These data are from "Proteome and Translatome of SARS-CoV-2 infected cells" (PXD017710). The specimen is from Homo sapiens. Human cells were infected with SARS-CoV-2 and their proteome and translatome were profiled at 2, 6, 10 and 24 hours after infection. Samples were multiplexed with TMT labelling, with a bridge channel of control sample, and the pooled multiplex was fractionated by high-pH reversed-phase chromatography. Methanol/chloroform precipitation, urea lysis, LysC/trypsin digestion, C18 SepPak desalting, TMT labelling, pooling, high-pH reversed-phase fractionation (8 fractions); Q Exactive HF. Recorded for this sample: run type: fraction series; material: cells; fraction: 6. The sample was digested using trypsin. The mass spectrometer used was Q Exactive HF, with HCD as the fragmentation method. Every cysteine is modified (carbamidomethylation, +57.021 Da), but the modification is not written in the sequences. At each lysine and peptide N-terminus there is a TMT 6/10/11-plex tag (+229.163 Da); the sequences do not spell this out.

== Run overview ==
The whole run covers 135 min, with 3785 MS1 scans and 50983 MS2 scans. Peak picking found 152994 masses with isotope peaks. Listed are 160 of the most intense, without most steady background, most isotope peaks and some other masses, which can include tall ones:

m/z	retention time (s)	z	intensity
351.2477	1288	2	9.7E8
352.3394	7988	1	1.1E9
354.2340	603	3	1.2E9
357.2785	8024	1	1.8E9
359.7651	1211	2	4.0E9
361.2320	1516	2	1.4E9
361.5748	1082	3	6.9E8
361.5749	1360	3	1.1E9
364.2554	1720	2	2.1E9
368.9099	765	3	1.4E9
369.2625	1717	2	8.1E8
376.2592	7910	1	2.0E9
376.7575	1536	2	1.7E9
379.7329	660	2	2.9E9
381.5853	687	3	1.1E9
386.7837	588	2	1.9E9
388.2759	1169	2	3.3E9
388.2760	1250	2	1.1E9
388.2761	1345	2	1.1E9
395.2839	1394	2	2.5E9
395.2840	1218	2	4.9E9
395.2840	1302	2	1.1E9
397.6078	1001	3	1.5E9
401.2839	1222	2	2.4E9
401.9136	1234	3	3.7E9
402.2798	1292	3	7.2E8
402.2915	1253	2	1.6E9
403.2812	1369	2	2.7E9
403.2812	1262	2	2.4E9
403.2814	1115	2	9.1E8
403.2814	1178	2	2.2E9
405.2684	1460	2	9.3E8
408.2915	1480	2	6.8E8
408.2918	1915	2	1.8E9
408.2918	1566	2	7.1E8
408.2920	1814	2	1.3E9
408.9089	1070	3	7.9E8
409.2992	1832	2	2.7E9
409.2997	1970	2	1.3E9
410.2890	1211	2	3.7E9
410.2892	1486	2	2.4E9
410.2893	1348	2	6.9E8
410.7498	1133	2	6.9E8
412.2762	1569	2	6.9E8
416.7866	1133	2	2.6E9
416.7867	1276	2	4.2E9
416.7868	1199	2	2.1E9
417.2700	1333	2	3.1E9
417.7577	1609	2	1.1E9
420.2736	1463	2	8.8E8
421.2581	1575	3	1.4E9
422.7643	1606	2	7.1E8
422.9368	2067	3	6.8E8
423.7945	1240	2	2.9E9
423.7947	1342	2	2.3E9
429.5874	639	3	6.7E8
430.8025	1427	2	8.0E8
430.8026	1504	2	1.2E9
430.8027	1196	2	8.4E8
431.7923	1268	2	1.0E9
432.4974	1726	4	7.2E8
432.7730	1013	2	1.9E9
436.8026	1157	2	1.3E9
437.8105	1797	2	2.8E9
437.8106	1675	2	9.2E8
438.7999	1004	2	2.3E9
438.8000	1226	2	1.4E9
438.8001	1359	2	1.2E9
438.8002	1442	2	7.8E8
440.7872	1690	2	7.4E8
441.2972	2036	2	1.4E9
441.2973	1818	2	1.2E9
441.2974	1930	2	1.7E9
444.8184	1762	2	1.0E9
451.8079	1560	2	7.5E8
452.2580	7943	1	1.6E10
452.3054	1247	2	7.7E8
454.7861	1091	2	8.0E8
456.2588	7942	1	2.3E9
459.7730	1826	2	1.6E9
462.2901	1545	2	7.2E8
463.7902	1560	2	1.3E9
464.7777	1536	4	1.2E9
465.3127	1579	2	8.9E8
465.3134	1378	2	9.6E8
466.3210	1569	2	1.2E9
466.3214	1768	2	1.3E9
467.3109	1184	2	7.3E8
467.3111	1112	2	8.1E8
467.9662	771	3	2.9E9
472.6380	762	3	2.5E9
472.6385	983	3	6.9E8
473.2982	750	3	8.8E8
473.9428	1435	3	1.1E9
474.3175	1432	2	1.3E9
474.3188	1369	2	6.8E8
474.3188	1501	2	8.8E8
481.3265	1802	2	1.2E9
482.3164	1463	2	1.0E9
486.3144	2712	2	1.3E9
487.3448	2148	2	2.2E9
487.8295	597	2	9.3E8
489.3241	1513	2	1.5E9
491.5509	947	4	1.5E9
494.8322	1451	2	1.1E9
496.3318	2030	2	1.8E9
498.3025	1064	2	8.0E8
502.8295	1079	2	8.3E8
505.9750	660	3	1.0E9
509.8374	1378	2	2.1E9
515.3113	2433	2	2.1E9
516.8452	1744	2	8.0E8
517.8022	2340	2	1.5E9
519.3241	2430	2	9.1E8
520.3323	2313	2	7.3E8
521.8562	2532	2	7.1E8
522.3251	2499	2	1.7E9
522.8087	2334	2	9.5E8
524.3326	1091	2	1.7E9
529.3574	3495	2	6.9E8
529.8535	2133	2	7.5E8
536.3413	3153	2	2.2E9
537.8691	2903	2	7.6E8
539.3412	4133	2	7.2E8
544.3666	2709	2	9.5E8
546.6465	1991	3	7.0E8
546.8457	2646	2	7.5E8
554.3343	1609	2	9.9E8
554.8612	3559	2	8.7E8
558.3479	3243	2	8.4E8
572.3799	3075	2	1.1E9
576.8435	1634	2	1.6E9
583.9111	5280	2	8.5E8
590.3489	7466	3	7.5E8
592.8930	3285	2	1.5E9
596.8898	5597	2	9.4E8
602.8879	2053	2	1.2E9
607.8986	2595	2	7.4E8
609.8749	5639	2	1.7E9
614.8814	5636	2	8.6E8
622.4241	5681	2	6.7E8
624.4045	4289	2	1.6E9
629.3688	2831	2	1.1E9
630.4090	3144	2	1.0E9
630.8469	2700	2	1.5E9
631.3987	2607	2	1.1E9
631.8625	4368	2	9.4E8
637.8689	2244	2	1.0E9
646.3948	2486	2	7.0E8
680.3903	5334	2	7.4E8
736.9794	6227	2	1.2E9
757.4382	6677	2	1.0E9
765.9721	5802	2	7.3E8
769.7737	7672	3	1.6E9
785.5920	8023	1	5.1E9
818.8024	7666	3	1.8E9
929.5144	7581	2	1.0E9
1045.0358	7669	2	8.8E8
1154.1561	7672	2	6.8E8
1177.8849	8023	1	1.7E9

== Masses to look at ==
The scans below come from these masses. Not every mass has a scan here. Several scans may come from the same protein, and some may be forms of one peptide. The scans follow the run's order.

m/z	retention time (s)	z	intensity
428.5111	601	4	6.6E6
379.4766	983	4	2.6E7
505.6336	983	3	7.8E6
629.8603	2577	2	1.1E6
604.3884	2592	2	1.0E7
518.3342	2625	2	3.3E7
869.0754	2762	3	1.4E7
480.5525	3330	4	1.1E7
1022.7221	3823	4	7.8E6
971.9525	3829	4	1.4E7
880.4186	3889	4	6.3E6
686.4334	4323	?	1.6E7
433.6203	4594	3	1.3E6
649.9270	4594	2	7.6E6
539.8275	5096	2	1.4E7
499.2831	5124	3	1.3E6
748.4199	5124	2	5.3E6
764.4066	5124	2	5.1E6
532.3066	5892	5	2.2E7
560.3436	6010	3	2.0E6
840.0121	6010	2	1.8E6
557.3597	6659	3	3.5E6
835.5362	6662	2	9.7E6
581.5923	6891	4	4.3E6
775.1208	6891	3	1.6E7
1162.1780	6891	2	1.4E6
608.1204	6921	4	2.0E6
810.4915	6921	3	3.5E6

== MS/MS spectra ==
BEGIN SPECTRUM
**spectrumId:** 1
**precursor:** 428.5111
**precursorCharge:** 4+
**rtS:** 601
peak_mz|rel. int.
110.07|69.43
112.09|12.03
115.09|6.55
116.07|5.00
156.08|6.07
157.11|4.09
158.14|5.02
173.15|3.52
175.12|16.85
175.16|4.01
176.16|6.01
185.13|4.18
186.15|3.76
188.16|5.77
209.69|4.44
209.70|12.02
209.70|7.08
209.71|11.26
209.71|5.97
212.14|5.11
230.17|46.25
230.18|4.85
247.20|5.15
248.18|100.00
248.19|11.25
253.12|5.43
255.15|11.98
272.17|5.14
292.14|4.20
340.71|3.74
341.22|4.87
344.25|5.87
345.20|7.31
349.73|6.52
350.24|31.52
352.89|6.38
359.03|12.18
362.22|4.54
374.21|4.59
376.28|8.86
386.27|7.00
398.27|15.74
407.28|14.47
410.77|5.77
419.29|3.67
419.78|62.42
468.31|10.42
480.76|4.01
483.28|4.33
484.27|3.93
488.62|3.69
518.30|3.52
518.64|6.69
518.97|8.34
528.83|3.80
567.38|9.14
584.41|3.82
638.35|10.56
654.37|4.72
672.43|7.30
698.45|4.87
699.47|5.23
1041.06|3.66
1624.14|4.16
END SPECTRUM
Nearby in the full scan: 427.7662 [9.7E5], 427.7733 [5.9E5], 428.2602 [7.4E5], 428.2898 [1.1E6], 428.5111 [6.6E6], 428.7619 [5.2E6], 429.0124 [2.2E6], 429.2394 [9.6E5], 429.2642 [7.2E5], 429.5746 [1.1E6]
Leading candidate: unidentified

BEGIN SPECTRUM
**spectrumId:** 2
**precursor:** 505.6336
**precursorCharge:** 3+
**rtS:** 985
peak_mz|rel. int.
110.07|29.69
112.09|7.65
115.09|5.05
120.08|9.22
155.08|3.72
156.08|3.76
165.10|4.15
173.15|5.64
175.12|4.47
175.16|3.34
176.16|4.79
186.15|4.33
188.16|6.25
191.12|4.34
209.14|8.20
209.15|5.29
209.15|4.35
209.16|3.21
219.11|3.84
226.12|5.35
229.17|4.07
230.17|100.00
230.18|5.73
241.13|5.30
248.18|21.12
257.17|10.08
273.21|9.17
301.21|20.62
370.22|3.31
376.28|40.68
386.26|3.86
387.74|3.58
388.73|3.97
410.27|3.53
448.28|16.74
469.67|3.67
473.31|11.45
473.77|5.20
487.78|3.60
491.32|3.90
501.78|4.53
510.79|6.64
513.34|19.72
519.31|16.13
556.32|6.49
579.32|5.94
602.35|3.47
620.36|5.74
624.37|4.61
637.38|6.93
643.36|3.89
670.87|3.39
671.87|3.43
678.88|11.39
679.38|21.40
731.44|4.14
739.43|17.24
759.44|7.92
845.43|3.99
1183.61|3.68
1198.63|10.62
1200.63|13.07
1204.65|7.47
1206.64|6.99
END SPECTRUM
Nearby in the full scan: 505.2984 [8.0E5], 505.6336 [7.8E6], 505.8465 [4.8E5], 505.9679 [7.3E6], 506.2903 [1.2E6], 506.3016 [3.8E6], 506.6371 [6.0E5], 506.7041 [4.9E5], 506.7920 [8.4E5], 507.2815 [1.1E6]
Leading candidate: AFATRPEHK
Confidence: secure
Protein: Caspase-4 (CASP4, P49662)
Labelled peaks: H immonium = 110.07; R-NH3 immonium = 112.09; F immonium = 120.08; intact tag = 230.17; y2++ = 257.17; a1+ = 273.21; b1+ = 301.21; y4++ = 370.22; y1+ = 376.28; b5++ = 388.73; b2+ = 448.28; a3+ = 491.32; b7++ = 501.78; y2+ = 513.34; b3+ = 519.31; b4-H2O+ = 602.35; b4+ = 620.36; y3-H2O+ = 624.37; y4+ = 739.43; b5-NH3+ = 759.44

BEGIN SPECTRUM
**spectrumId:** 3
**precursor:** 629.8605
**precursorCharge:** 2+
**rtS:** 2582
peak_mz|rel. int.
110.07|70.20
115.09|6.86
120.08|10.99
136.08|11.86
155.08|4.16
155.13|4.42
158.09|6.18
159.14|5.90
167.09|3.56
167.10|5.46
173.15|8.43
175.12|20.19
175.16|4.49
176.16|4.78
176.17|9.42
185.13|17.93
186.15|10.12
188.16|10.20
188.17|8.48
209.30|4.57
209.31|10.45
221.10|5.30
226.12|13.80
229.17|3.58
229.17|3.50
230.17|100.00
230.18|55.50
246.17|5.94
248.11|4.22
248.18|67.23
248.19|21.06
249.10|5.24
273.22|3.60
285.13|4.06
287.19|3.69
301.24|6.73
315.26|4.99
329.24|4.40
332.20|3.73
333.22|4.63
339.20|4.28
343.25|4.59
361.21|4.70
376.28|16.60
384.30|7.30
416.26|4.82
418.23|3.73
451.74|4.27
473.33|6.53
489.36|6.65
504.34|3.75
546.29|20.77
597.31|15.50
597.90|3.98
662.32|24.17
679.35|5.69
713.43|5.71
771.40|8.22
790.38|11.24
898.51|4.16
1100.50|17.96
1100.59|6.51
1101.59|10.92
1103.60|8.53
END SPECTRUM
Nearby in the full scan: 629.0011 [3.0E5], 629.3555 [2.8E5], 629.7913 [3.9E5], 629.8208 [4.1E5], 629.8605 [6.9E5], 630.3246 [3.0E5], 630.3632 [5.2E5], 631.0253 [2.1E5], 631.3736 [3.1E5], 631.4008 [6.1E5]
Leading candidate: MGQPQITVR
Confidence: uncertain
Protein: Unconventional myosin-XVB (MYO15B, Q96JP2), if the peptide is right
Labelled peaks: y1-NH3+ = 158.09; y1+ = 175.12; intact tag = 230.17; a1+ = 333.22; b1+ = 361.21; b2+ = 418.23; b3+ = 546.29; y6+ = 713.43; b5+ = 771.40; y8+ = 898.51

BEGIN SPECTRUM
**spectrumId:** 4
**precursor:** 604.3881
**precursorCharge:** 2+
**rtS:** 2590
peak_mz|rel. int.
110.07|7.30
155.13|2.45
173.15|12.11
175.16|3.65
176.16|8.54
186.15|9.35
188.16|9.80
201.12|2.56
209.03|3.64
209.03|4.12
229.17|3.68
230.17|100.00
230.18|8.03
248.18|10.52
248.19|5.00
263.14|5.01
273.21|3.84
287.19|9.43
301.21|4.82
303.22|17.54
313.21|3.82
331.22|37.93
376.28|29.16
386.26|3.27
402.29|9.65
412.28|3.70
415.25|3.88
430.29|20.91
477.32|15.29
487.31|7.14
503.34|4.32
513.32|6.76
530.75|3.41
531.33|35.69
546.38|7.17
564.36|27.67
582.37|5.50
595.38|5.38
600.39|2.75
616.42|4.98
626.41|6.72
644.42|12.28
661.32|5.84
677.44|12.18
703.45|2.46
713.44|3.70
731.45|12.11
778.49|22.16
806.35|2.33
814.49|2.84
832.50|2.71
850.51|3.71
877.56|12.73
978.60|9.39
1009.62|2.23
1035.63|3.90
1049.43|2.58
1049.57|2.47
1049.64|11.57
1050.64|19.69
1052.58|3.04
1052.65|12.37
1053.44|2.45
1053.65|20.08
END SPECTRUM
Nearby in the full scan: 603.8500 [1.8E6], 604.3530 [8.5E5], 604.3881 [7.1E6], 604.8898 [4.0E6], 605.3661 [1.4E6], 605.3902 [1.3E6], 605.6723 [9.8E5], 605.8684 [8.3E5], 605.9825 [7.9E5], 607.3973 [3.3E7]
Leading candidate: TVTLSTK
Confidence: secure
Protein: Zinc finger CCCH domain-containing protein 11A (ZC3H11A, O75152) (or a close relative)
Labelled peaks: internal VT = 201.12; intact tag = 230.17; a1+ = 303.22; b1+ = 331.22; y1+ = 376.28; a2+ = 402.29; b2-H2O+ = 412.28; b2+ = 430.29; y2+ = 477.32; a3+ = 503.34; b3-H2O+ = 513.32; b3+ = 531.33; y3+ = 564.36; parent-H2O++ = 595.38; a4+ = 616.42; b4-H2O+ = 626.41; b4+ = 644.42; y4+ = 677.44; a5+ = 703.45; b5-H2O+ = 713.44; b5+ = 731.45; y5+ = 778.49; b6-H2O+ = 814.49; b6+ = 832.50; y6+ = 877.56

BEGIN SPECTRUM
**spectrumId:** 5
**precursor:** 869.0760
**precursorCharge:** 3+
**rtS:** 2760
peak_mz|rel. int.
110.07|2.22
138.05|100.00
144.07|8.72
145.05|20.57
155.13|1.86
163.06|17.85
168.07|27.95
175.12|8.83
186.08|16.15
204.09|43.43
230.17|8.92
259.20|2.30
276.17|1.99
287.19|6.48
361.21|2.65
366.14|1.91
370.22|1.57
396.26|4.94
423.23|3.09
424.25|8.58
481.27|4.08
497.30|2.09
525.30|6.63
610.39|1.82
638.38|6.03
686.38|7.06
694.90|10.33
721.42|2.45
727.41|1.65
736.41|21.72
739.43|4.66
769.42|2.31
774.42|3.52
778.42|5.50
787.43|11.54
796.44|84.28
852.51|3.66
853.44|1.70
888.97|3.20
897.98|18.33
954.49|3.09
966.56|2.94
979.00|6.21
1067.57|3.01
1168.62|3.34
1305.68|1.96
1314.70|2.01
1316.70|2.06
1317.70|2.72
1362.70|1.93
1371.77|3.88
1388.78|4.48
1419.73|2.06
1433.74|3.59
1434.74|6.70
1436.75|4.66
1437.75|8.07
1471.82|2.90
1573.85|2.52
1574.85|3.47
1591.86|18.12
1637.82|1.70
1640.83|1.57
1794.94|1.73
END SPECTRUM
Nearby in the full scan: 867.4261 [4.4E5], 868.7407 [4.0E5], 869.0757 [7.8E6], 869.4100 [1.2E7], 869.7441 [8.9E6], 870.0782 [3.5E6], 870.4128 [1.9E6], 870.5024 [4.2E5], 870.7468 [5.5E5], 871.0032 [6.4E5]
Leading candidate: GHTLTLN(HexNAc2Hex5)FTR
Confidence: probable
Protein: Lysosome-associated membrane glycoprotein 1 (LAMP1, P11279)
Labelled peaks: H immonium = 110.07; oxonium HexNAc fragment = 138.05; oxonium HexNAc fragment = 144.07; oxonium HexNAc-2H2O = 168.07; y1+ = 175.12; oxonium HexNAc-H2O = 186.08; oxonium HexNAc = 204.09; intact tag = 230.17; a1+ = 259.20; y2+ = 276.17; b1+ = 287.19; b5-H2O++ = 361.21; oxonium HexHexNAc = 366.14; b5++ = 370.22; a2+ = 396.26; y3+ = 423.23; b2+ = 424.25; a3+ = 497.30; b3+ = 525.30; a4+ = 610.39; b4+ = 638.38; Y0++ = 694.90; b5-H2O+ = 721.42; b5+ = 739.43; Y1++ = 796.44; b6+ = 852.51; Y2++ = 897.98; b7+ = 966.56; Y3++ = 979.00; Y0+ = 1388.78; Y1+ = 1591.86; Y2+ = 1794.94

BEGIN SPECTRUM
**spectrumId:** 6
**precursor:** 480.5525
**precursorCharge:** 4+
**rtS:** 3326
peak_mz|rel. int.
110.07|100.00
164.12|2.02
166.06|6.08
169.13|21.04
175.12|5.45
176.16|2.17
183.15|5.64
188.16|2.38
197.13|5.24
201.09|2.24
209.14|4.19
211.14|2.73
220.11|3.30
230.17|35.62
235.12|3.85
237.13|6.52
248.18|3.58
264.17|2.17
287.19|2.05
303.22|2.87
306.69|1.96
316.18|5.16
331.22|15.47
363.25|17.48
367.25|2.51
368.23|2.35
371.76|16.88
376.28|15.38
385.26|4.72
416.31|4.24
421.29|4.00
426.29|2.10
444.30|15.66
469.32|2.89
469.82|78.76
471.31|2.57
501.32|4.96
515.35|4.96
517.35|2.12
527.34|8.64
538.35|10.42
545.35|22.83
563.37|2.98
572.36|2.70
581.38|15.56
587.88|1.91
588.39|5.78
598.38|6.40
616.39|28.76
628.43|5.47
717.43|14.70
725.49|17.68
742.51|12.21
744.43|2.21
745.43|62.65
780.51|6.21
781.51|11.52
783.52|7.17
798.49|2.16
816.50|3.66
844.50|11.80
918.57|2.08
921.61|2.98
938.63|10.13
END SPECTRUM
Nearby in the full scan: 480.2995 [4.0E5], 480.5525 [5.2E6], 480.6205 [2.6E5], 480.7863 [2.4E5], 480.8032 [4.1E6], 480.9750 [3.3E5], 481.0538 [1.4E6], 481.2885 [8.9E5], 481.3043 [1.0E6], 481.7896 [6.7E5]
Leading candidate: TITAEVHPVPLRK
Confidence: secure
Protein: Harmonin (USH1C, Q9Y6N9)
Labelled peaks: H immonium = 110.07; internal PV-CO = 169.13; internal PL-CO = 183.15; internal PV = 197.13; internal AE = 201.09; internal VH-CO = 209.14; internal PL = 211.14; intact tag = 230.17; internal HP = 235.12; internal VH = 237.13; a1+ = 303.22; b1+ = 331.22; y4-NH3++ = 363.25; internal PLR = 367.25; y4++ = 371.76; y1+ = 376.28; a2+ = 416.31; y5++ = 421.29; b2-H2O+ = 426.29; b2+ = 444.30; y6++ = 469.82; y2-NH3+ = 515.35; a3+ = 517.35; b3-H2O+ = 527.34; y7++ = 538.35; b3+ = 545.35; internal PVPLR = 563.37; y8++ = 587.88; a4+ = 588.39; b4-H2O+ = 598.38; b4+ = 616.39; y3-NH3+ = 628.43; a5+ = 717.43; y4-NH3+ = 725.49; y4+ = 742.51; b5+ = 745.43; a6+ = 816.50; b6+ = 844.50; y6-NH3+ = 921.61; y6+ = 938.63

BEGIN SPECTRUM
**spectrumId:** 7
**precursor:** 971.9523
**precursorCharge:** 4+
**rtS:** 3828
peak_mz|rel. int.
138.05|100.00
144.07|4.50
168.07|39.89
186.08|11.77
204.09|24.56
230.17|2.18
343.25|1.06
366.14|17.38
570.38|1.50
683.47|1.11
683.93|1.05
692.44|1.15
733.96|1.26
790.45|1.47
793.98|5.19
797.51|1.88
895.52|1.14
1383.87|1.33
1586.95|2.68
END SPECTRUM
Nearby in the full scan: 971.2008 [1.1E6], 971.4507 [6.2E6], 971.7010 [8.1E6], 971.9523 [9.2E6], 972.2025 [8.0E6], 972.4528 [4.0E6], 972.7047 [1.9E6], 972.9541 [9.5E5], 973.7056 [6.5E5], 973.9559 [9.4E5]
Leading candidate: LLNINPNK carrying about 2499 Da of N-glycan of unsettled composition, taking the precursor as the M+2 isotope peak
Confidence: probable
Protein: Lysosome-associated membrane glycoprotein 1 (LAMP1, P11279)
Labelled peaks: oxonium HexNAc fragment = 138.05; oxonium HexNAc fragment = 144.07; oxonium HexNAc-2H2O = 168.07; oxonium HexNAc-H2O = 186.08; oxonium HexNAc = 204.09; intact tag = 230.17; b1+ = 343.25; oxonium HexHexNAc = 366.14; b3+ = 570.38; b4+ = 683.47; Y0++ = 692.44; Y1++ = 793.98; b5+ = 797.51; Y2++ = 895.52; Y0+ = 1383.87; Y1+ = 1586.95

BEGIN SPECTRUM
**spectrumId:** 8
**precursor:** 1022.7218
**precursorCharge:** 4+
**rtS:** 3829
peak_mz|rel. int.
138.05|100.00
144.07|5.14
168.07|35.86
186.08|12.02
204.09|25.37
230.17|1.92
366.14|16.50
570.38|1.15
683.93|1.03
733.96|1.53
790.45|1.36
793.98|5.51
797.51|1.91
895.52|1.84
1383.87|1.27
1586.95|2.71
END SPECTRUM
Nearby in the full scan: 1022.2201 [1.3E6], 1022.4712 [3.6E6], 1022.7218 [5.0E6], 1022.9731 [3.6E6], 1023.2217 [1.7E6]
Leading candidate: LLNINPNK carrying about 2702 Da of N-glycan of unsettled composition, taking the precursor as the M+2 isotope peak
Confidence: probable
Protein: Lysosome-associated membrane glycoprotein 1 (LAMP1, P11279)
Labelled peaks: oxonium HexNAc fragment = 138.05; oxonium HexNAc fragment = 144.07; oxonium HexNAc-2H2O = 168.07; oxonium HexNAc-H2O = 186.08; oxonium HexNAc = 204.09; intact tag = 230.17; oxonium HexHexNAc = 366.14; b3+ = 570.38; Y1++ = 793.98; b5+ = 797.51; Y2++ = 895.52; Y0+ = 1383.87; Y1+ = 1586.95

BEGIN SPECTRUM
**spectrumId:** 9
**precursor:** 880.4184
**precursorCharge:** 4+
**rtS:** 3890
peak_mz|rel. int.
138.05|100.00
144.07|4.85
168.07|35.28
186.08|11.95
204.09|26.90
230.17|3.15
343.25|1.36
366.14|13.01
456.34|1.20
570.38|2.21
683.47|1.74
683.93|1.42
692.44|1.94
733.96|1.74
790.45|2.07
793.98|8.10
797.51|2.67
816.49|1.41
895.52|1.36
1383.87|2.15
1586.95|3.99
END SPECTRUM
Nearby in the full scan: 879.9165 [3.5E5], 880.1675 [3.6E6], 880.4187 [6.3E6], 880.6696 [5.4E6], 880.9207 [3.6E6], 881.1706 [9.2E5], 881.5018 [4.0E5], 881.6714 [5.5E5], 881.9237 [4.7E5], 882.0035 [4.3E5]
Leading candidate: LLNINPNK carrying about 2134 Da of N-glycan of unsettled composition, taking the precursor as the M+1 isotope peak
Confidence: probable
Protein: Lysosome-associated membrane glycoprotein 1 (LAMP1, P11279)
Labelled peaks: oxonium HexNAc fragment = 138.05; oxonium HexNAc fragment = 144.07; oxonium HexNAc-2H2O = 168.07; oxonium HexNAc-H2O = 186.08; oxonium HexNAc = 204.09; intact tag = 230.17; b1+ = 343.25; oxonium HexHexNAc = 366.14; b2+ = 456.34; b3+ = 570.38; b4+ = 683.47; Y0++ = 692.44; Y1++ = 793.98; b5+ = 797.51; Y2++ = 895.52; Y0+ = 1383.87; Y1+ = 1586.95

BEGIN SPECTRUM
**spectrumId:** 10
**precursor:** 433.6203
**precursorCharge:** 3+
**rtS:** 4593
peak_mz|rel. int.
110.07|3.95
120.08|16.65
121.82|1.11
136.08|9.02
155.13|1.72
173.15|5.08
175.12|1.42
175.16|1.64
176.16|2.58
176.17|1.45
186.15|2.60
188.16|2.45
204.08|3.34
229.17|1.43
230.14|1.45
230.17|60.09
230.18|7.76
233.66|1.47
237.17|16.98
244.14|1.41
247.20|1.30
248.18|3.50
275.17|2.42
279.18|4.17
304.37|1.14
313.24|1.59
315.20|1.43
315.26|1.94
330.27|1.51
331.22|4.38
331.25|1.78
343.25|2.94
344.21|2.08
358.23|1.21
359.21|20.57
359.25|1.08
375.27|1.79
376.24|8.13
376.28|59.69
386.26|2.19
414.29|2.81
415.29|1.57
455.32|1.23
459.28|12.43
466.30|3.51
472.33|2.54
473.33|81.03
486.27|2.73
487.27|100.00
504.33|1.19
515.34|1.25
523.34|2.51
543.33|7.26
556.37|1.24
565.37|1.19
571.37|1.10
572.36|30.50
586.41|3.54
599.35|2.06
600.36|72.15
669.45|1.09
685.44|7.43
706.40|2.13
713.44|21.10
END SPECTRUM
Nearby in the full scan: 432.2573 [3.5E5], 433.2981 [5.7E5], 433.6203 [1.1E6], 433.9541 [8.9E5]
Leading candidate: EQLLLPK
Confidence: secure
Protein: Harmonin (USH1C, Q9Y6N9)
Labelled peaks: intact tag = 230.17; y2++ = 237.17; a1+ = 331.22; b1+ = 359.21; y1-NH3+ = 359.25; y1+ = 376.28; y2-H2O+ = 455.32; a2+ = 459.28; y2+ = 473.33; b2+ = 487.27; a3+ = 572.36; y3+ = 586.41; b3+ = 600.36; a4+ = 685.44; b4+ = 713.44

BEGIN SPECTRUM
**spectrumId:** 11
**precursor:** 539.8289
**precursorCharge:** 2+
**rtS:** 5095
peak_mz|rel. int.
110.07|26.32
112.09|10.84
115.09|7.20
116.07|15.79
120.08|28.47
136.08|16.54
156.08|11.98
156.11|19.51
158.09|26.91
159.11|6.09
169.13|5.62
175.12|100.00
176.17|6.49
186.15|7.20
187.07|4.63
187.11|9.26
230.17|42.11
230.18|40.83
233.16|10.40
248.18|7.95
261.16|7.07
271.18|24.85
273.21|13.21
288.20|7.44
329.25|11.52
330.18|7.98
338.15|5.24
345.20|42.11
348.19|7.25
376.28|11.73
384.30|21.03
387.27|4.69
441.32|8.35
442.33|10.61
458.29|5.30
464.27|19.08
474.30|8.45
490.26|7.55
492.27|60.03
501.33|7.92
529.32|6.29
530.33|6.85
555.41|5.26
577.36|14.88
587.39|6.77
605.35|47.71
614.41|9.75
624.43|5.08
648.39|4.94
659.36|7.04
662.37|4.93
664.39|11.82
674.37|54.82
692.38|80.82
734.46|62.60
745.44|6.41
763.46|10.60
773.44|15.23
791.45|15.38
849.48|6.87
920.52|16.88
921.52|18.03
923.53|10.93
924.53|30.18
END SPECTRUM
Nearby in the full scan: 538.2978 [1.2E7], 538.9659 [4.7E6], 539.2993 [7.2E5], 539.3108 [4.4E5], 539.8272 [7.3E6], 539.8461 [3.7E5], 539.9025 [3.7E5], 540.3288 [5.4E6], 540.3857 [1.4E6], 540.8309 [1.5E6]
Leading candidate: DFISVLR
Confidence: secure
Protein: RRP15-like protein (RRP15, Q9Y3B9)
Labelled peaks: R-NH3 immonium = 112.09; F immonium = 120.08; y1-NH3+ = 158.09; internal SV-CO = 159.11; y1+ = 175.12; internal SV = 187.11; intact tag = 230.17; internal FI-CO = 233.16; internal FI = 261.16; y2-NH3+ = 271.18; y2+ = 288.20; internal FIS-H2O = 330.18; b1+ = 345.20; internal FIS = 348.19; y3+ = 387.27; a2+ = 464.27; y4+ = 474.30; b2+ = 492.27; a3+ = 577.36; y5+ = 587.39; b3+ = 605.35; a4+ = 664.39; b4-H2O+ = 674.37; b4+ = 692.38; y6+ = 734.46; a5+ = 763.46; b5-H2O+ = 773.44; b5+ = 791.45

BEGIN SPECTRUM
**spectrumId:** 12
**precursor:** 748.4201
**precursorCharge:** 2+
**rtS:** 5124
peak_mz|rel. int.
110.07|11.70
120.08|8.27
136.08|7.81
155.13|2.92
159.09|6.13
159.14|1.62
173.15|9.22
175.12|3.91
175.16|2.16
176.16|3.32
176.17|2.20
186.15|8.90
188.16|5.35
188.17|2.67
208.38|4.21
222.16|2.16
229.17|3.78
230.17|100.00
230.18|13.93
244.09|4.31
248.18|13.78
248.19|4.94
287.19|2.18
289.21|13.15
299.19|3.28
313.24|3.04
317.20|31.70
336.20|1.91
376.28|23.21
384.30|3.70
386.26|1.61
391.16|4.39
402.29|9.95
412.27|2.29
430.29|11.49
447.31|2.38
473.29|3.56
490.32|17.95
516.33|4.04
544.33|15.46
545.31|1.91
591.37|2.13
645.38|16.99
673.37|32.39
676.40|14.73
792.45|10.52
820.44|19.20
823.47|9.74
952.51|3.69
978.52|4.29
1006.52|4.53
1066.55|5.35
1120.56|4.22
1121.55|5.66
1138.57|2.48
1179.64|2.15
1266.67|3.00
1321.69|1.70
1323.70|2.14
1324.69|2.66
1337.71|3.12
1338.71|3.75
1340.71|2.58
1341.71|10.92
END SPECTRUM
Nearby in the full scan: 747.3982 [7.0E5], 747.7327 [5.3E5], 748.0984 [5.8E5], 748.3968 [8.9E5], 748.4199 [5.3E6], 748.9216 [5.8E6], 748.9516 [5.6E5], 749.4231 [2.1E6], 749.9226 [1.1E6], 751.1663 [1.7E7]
Leading candidate: SINEFWNK
Confidence: secure
Protein: Kinetochore protein Spc25 (SPC25, Q9HBM1)
Labelled peaks: F immonium = 120.08; W immonium = 159.09; intact tag = 230.17; internal NE = 244.09; a1+ = 289.21; b1+ = 317.20; y1+ = 376.28; internal NEF = 391.16; a2+ = 402.29; b2-H2O+ = 412.27; b2+ = 430.29; y2-NH3+ = 473.29; y2+ = 490.32; a3+ = 516.33; b3+ = 544.33; a4+ = 645.38; b4+ = 673.37; y3+ = 676.40; a5+ = 792.45; b5+ = 820.44; y4+ = 823.47; y5+ = 952.51; a6+ = 978.52; b6+ = 1006.52; y6+ = 1066.55; b7+ = 1120.56; y7+ = 1179.64

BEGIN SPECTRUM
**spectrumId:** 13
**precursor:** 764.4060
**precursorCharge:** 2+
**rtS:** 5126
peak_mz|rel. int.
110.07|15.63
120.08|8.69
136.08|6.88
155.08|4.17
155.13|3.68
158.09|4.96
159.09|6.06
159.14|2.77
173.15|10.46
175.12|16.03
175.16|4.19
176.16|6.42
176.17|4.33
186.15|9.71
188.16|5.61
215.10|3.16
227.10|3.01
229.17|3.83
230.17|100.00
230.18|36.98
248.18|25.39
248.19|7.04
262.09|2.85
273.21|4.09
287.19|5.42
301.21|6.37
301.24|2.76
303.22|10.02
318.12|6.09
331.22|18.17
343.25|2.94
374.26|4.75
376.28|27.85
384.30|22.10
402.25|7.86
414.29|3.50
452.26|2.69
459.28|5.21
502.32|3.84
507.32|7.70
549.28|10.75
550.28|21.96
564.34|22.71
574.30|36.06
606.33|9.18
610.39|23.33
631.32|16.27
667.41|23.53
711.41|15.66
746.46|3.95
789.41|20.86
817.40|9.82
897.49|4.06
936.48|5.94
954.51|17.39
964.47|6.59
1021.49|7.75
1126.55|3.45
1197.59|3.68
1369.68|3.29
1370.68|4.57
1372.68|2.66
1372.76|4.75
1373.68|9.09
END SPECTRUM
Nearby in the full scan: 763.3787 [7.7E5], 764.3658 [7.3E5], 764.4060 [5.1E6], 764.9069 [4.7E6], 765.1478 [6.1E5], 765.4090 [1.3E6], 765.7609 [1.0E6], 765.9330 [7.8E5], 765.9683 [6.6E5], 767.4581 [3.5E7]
Leading candidate: TAGDGWFGMK
Confidence: secure
Protein: Deoxynucleotidyltransferase terminal-interacting protein 2 (DNTTIP2, Q5QJE6)
Labelled peaks: F immonium = 120.08; W immonium = 159.09; intact tag = 230.17; a1+ = 303.22; b1+ = 331.22; a2+ = 374.26; y1+ = 376.28; b2+ = 402.25; b3+ = 459.28; y2+ = 507.32; y3+ = 564.34; b4+ = 574.30; b5+ = 631.32; y4+ = 711.41; a6+ = 789.41; b6+ = 817.40; y5+ = 897.49; a7+ = 936.48; y6+ = 954.51; b7+ = 964.47; b8+ = 1021.49; y8+ = 1126.55; y9+ = 1197.59

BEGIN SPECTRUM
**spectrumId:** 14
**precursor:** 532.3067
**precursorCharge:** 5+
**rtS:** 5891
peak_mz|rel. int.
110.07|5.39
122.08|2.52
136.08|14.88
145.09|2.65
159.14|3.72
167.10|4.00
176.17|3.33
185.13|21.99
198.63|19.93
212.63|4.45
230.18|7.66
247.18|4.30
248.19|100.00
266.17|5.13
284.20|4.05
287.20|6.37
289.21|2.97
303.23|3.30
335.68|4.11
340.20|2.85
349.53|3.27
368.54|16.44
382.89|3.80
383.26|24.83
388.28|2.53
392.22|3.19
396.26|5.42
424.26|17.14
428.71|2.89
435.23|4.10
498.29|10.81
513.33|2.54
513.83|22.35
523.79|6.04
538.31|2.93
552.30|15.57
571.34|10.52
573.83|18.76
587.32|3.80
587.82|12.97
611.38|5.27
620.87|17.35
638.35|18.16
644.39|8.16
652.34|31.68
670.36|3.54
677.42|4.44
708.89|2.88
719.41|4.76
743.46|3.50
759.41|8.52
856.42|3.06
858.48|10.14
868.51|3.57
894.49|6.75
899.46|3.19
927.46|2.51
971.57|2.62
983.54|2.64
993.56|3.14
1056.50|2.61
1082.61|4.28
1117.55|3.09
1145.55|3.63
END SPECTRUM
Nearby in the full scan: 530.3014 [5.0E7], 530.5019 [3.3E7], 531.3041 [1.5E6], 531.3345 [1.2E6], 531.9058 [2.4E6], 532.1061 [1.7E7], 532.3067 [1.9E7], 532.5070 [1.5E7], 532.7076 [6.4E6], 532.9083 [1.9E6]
Leading candidate: none found

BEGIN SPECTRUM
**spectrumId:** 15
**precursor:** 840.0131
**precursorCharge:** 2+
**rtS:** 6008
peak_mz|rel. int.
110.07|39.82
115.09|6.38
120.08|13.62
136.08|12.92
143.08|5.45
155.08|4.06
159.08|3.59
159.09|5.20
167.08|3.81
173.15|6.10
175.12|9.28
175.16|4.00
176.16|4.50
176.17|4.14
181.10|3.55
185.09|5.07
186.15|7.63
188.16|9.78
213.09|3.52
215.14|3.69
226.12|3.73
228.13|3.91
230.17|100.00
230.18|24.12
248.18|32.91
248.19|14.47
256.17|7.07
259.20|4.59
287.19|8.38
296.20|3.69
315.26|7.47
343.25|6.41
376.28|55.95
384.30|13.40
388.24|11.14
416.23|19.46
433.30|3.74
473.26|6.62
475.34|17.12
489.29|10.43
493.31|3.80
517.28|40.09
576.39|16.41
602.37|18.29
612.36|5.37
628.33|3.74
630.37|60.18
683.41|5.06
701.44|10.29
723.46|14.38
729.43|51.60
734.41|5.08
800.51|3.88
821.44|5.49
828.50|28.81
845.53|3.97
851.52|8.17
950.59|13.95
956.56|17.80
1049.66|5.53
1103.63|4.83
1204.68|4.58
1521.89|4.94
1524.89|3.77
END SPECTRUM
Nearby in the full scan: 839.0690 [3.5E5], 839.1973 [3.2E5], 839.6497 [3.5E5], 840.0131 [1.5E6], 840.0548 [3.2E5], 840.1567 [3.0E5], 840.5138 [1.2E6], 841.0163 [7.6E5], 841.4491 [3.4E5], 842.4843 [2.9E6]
Leading candidate: GQ(deam)TLVVQFTVK
Confidence: secure
Protein: Calreticulin (CALR, P27797)
Labelled peaks: F immonium = 120.08; internal TL = 215.14; internal VQ = 228.13; intact tag = 230.17; a1+ = 259.20; b1+ = 287.19; y1+ = 376.28; a2+ = 388.24; b2+ = 416.23; y2+ = 475.34; a3+ = 489.29; b3+ = 517.28; y3+ = 576.39; a4+ = 602.37; b4-H2O+ = 612.36; b4+ = 630.37; a5+ = 701.44; y4+ = 723.46; b5+ = 729.43; a6+ = 800.51; b6+ = 828.50; y5+ = 851.52; y6+ = 950.59; b7+ = 956.56; y7+ = 1049.66; b8+ = 1103.63; b9+ = 1204.68

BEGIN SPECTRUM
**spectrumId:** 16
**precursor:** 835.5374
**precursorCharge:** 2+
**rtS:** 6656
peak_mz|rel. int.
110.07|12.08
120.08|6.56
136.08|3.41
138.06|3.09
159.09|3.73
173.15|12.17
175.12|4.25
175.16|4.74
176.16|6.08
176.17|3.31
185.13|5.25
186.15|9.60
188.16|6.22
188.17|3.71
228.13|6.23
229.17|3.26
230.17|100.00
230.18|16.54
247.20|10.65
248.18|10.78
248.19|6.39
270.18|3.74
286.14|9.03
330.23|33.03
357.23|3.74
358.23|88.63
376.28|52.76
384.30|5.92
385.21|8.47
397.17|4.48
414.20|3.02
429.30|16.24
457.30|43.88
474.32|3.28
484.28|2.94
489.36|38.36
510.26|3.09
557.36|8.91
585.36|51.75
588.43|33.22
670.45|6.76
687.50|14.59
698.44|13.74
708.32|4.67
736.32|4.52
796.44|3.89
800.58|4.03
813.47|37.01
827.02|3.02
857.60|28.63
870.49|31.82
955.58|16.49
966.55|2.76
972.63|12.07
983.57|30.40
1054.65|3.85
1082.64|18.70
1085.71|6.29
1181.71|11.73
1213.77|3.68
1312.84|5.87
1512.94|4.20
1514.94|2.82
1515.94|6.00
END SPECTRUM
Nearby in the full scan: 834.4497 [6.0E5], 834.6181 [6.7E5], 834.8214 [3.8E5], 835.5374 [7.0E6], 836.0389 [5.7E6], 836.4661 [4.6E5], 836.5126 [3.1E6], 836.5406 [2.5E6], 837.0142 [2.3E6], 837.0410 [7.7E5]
Leading candidate: QVQIDGLVVLK
Confidence: secure
Protein: Eukaryotic translation initiation factor 3 subunit H (EIF3H, O15372)
Labelled peaks: internal VQ = 228.13; intact tag = 230.17; internal GLV = 270.18; internal IDG = 286.14; a1+ = 330.23; b1+ = 358.23; y1+ = 376.28; internal DGLV = 385.21; internal QIDG = 414.20; y6++ = 429.30; b2+ = 457.30; y2+ = 489.36; a3+ = 557.36; b3+ = 585.36; y3+ = 588.43; a4+ = 670.45; y4+ = 687.50; b4+ = 698.44; b5-NH3+ = 796.44; y5+ = 800.58; b5+ = 813.47; parent-NH3++ = 827.02; y6+ = 857.60; b6+ = 870.49; a7+ = 955.58; b7-NH3+ = 966.55; y7+ = 972.63; b7+ = 983.57; a8+ = 1054.65; b8+ = 1082.64; y8+ = 1085.71; b9+ = 1181.71; y9+ = 1213.77; y10+ = 1312.84

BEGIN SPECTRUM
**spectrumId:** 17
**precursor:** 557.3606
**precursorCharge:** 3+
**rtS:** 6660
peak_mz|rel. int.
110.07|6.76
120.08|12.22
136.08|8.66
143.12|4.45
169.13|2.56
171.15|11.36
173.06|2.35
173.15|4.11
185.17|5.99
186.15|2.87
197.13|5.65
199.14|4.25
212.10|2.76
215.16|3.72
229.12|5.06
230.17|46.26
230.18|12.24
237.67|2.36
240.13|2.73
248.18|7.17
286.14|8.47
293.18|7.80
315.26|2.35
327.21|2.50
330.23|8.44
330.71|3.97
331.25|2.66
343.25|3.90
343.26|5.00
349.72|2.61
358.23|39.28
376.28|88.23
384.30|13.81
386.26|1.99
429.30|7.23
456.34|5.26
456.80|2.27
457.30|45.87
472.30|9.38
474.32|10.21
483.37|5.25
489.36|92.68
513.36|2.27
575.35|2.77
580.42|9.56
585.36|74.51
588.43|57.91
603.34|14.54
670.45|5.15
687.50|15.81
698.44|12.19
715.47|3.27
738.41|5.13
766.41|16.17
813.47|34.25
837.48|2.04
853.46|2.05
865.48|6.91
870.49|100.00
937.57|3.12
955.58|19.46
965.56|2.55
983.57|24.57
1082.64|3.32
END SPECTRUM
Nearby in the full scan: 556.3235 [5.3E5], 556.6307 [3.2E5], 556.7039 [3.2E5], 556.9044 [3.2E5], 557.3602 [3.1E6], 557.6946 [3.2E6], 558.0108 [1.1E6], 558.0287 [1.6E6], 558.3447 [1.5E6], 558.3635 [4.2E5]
Same neutral mass as scan 16, at another charge and at about the same time. Shared peaks include that scan's b6+, b7+, b8+, y1+, y2+, y3+, y4+ and y6++.
Leading candidate: QVQIDGLVVLK
Confidence: secure
Protein: Eukaryotic translation initiation factor 3 subunit H (EIF3H, O15372)
Labelled peaks: internal VV-CO = 171.15; internal DG = 173.06; internal VV = 199.14; internal ID = 229.12; intact tag = 230.17; internal IDG = 286.14; a1+ = 330.23; b1+ = 358.23; y1+ = 376.28; y6++ = 429.30; b2+ = 457.30; y2+ = 489.36; b3+ = 585.36; y3+ = 588.43; a4+ = 670.45; y4+ = 687.50; b4+ = 698.44; b5+ = 813.47; b6-NH3+ = 853.46; b6+ = 870.49; a7+ = 955.58; b7-H2O+ = 965.56; b7+ = 983.57; b8+ = 1082.64

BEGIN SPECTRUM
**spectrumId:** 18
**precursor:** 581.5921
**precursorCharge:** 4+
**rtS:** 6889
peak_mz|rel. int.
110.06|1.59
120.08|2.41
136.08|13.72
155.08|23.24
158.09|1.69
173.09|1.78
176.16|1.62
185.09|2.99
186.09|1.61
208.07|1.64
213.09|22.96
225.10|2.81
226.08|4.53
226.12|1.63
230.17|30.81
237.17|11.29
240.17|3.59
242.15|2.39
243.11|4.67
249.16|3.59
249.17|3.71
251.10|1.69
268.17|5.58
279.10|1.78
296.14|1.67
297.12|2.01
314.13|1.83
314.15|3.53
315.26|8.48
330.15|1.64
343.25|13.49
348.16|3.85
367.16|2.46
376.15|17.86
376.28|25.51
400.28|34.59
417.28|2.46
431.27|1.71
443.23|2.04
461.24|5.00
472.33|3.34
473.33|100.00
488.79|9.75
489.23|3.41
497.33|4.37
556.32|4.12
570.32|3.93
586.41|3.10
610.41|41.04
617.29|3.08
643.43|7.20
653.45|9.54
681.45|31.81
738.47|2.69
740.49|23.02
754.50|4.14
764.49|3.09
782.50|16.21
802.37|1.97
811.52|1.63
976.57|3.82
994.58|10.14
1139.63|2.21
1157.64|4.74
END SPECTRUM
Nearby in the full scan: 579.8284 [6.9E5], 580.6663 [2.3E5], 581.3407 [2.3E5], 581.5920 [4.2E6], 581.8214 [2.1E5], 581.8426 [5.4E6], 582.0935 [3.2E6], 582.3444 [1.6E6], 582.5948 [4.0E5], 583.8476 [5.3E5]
Leading candidate: IGPIATPDYIQNAPGLPK
Confidence: secure
Protein: Acetyl-coenzyme A synthetase, cytoplasmic (ACSS2, Q9NR19)
Labelled peaks: Y immonium = 136.08; internal GP = 155.08; internal NA-CO = 158.09; internal AT = 173.09; internal PD-CO = 185.09; internal NA = 186.09; internal PD = 213.09; internal APG = 226.12; intact tag = 230.17; y2++ = 237.17; internal IQ = 242.15; internal QN = 243.11; internal DY-CO = 251.10; internal GPI = 268.17; internal DY = 279.10; internal TPD = 314.13; internal QNA = 314.15; a1+ = 315.26; b1+ = 343.25; internal PDY = 376.15; y1+ = 376.28; b2+ = 400.28; y2+ = 473.33; internal PDYI = 489.23; b3+ = 497.33; y3+ = 586.41; b4+ = 610.41; internal PDYIQ = 617.29; y4+ = 643.43; a5+ = 653.45; b5+ = 681.45; y5+ = 740.49; a6+ = 754.50; b6-H2O+ = 764.49; b6+ = 782.50; y6+ = 811.52; b8-H2O+ = 976.57; b8+ = 994.58; b9-H2O+ = 1139.63; b9+ = 1157.64

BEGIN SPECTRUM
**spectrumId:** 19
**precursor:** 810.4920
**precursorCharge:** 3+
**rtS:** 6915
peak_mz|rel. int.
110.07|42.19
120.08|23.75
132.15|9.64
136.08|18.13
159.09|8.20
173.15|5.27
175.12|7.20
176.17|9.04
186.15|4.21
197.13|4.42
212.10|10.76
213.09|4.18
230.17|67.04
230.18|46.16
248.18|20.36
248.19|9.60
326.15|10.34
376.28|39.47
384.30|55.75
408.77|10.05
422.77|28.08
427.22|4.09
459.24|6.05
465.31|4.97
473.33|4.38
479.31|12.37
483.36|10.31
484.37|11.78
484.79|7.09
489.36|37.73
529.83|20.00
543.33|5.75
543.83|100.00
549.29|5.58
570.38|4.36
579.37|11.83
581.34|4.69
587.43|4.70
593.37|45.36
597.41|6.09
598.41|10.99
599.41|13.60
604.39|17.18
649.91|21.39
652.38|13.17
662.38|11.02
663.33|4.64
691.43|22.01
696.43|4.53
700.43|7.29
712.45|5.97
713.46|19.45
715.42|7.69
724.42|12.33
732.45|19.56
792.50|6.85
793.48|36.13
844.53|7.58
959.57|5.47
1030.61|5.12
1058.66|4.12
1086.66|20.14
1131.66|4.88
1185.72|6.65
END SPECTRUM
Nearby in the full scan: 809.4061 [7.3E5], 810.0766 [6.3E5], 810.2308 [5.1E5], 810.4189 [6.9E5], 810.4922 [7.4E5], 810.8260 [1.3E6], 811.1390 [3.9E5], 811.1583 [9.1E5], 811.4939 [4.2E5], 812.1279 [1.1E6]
Leading candidate: KQELEVLTANIQDLK
Confidence: secure
Protein: Kinetochore protein Spc25 (SPC25, Q9HBM1)
Labelled peaks: intact tag = 230.17; y1+ = 376.28; b3++ = 422.77; b4++ = 479.31; y2+ = 489.36; b5++ = 543.83; b1+ = 587.43; b6++ = 593.37; y3+ = 604.39; b7++ = 649.91; b8-H2O++ = 691.43; b8++ = 700.43; y4-NH3+ = 715.42; y4+ = 732.45; b3+ = 844.53; y6+ = 959.57; y7+ = 1030.61; a5+ = 1058.66; b5+ = 1086.66; y8+ = 1131.66; b6+ = 1185.72

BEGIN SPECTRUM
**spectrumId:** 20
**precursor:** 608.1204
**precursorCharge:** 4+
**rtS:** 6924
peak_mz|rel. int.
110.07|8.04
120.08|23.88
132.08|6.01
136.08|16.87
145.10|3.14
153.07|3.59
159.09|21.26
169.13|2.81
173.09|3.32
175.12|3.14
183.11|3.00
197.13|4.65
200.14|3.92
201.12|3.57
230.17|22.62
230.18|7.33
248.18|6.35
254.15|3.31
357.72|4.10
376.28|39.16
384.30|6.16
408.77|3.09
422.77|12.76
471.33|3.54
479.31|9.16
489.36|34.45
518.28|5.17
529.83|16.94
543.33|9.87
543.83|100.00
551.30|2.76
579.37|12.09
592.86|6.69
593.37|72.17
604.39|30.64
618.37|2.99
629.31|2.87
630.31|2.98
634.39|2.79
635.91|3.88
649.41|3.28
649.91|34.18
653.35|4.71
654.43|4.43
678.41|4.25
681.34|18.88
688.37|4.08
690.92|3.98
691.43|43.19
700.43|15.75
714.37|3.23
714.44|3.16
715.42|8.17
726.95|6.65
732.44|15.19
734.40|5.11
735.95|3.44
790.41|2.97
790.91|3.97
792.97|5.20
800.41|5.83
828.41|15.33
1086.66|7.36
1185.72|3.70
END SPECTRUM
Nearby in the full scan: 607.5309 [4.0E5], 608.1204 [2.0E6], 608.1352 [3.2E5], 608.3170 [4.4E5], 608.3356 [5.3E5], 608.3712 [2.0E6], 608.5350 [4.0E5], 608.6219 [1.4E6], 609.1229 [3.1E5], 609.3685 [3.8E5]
Same neutral mass as scan 19, at another charge and at about the same time. The peaks in common include scan 19's b6+, b6++, b7++, b8++, y1+, y2+, y3+ and y4+.
Leading candidate: KQELEVLTANIQDLK
Confidence: secure
Protein: Kinetochore protein Spc25 (SPC25, Q9HBM1)
Labelled peaks: internal TA-CO = 145.10; internal TA = 173.09; intact tag = 230.17; y4-H2O++ = 357.72; y1+ = 376.28; b3++ = 422.77; b4++ = 479.31; y2+ = 489.36; b5++ = 543.83; b6++ = 593.37; y3+ = 604.39; b7++ = 649.91; b8-H2O++ = 691.43; b8++ = 700.43; y4-H2O+ = 714.44; y4-NH3+ = 715.42; b9-H2O++ = 726.95; y4+ = 732.44; b9++ = 735.95; b10++ = 792.97; b5+ = 1086.66; b6+ = 1185.72

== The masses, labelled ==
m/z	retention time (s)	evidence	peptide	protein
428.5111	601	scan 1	unknown	-
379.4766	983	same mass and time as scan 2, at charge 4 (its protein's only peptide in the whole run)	AFATRPEHK	CASP4 (rests on one peptide)
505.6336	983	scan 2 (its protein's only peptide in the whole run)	AFATRPEHK	CASP4 (rests on one peptide)
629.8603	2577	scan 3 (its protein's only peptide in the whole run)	MGQPQITVR (uncertain)	MYO15B, if the peptide is right (rests on one peptide)
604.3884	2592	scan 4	TVTLSTK	ZC3H11A (or a close relative)
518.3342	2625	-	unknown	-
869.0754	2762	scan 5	GHTLTLN(HexNAc2Hex5)FTR	LAMP1
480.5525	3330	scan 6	TITAEVHPVPLRK	USH1C
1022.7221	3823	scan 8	LLNINPNK carrying about 2702 Da of N-glycan of unsettled composition, taking the precursor as the M+2 isotope peak	LAMP1
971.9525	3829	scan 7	LLNINPNK, glycosylated (about 2499 Da of glycan, composition uncertain), taking the precursor as the M+2 isotope peak	LAMP1
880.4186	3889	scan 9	LLNINPNK carrying about 2134 Da of N-glycan of unsettled composition, taking the precursor as the M+1 isotope peak	LAMP1
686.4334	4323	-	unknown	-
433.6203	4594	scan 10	EQLLLPK	USH1C
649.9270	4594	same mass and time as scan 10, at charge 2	EQLLLPK	USH1C
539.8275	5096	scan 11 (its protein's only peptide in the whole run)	DFISVLR	RRP15 (rests on one peptide)
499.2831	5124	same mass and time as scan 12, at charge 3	SINEFWNK	SPC25
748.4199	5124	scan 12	SINEFWNK	SPC25
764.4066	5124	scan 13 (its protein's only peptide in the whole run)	TAGDGWFGMK	DNTTIP2 (rests on one peptide)
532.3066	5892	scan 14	unknown	-
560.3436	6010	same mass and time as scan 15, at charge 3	GQ(deam)TLVVQFTVK	CALR
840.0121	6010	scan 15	GQ(deam)TLVVQFTVK	CALR
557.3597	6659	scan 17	QVQIDGLVVLK	EIF3H
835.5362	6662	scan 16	QVQIDGLVVLK	EIF3H
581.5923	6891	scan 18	IGPIATPDYIQNAPGLPK	ACSS2
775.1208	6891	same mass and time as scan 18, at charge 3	IGPIATPDYIQNAPGLPK	ACSS2
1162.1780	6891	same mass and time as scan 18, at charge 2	IGPIATPDYIQNAPGLPK	ACSS2
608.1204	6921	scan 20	KQELEVLTANIQDLK	SPC25
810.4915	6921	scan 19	KQELEVLTANIQDLK	SPC25

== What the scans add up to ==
- Scans 5, 7, 8 and 9: 2 peptides of Lysosome-associated membrane glycoprotein 1 (LAMP1, P11279). These scans cover residues 97-106 and 255-262 of its 417 residues.
- Scans 6 and 10: 2 peptides of Harmonin (USH1C, Q9Y6N9). These scans cover residues 382-401 of its 552 residues.
- Scans 12, 19 and 20: 2 peptides of Kinetochore protein Spc25 (SPC25, Q9HBM1). These scans cover residues 12-19 and 93-107 of its 224 residues.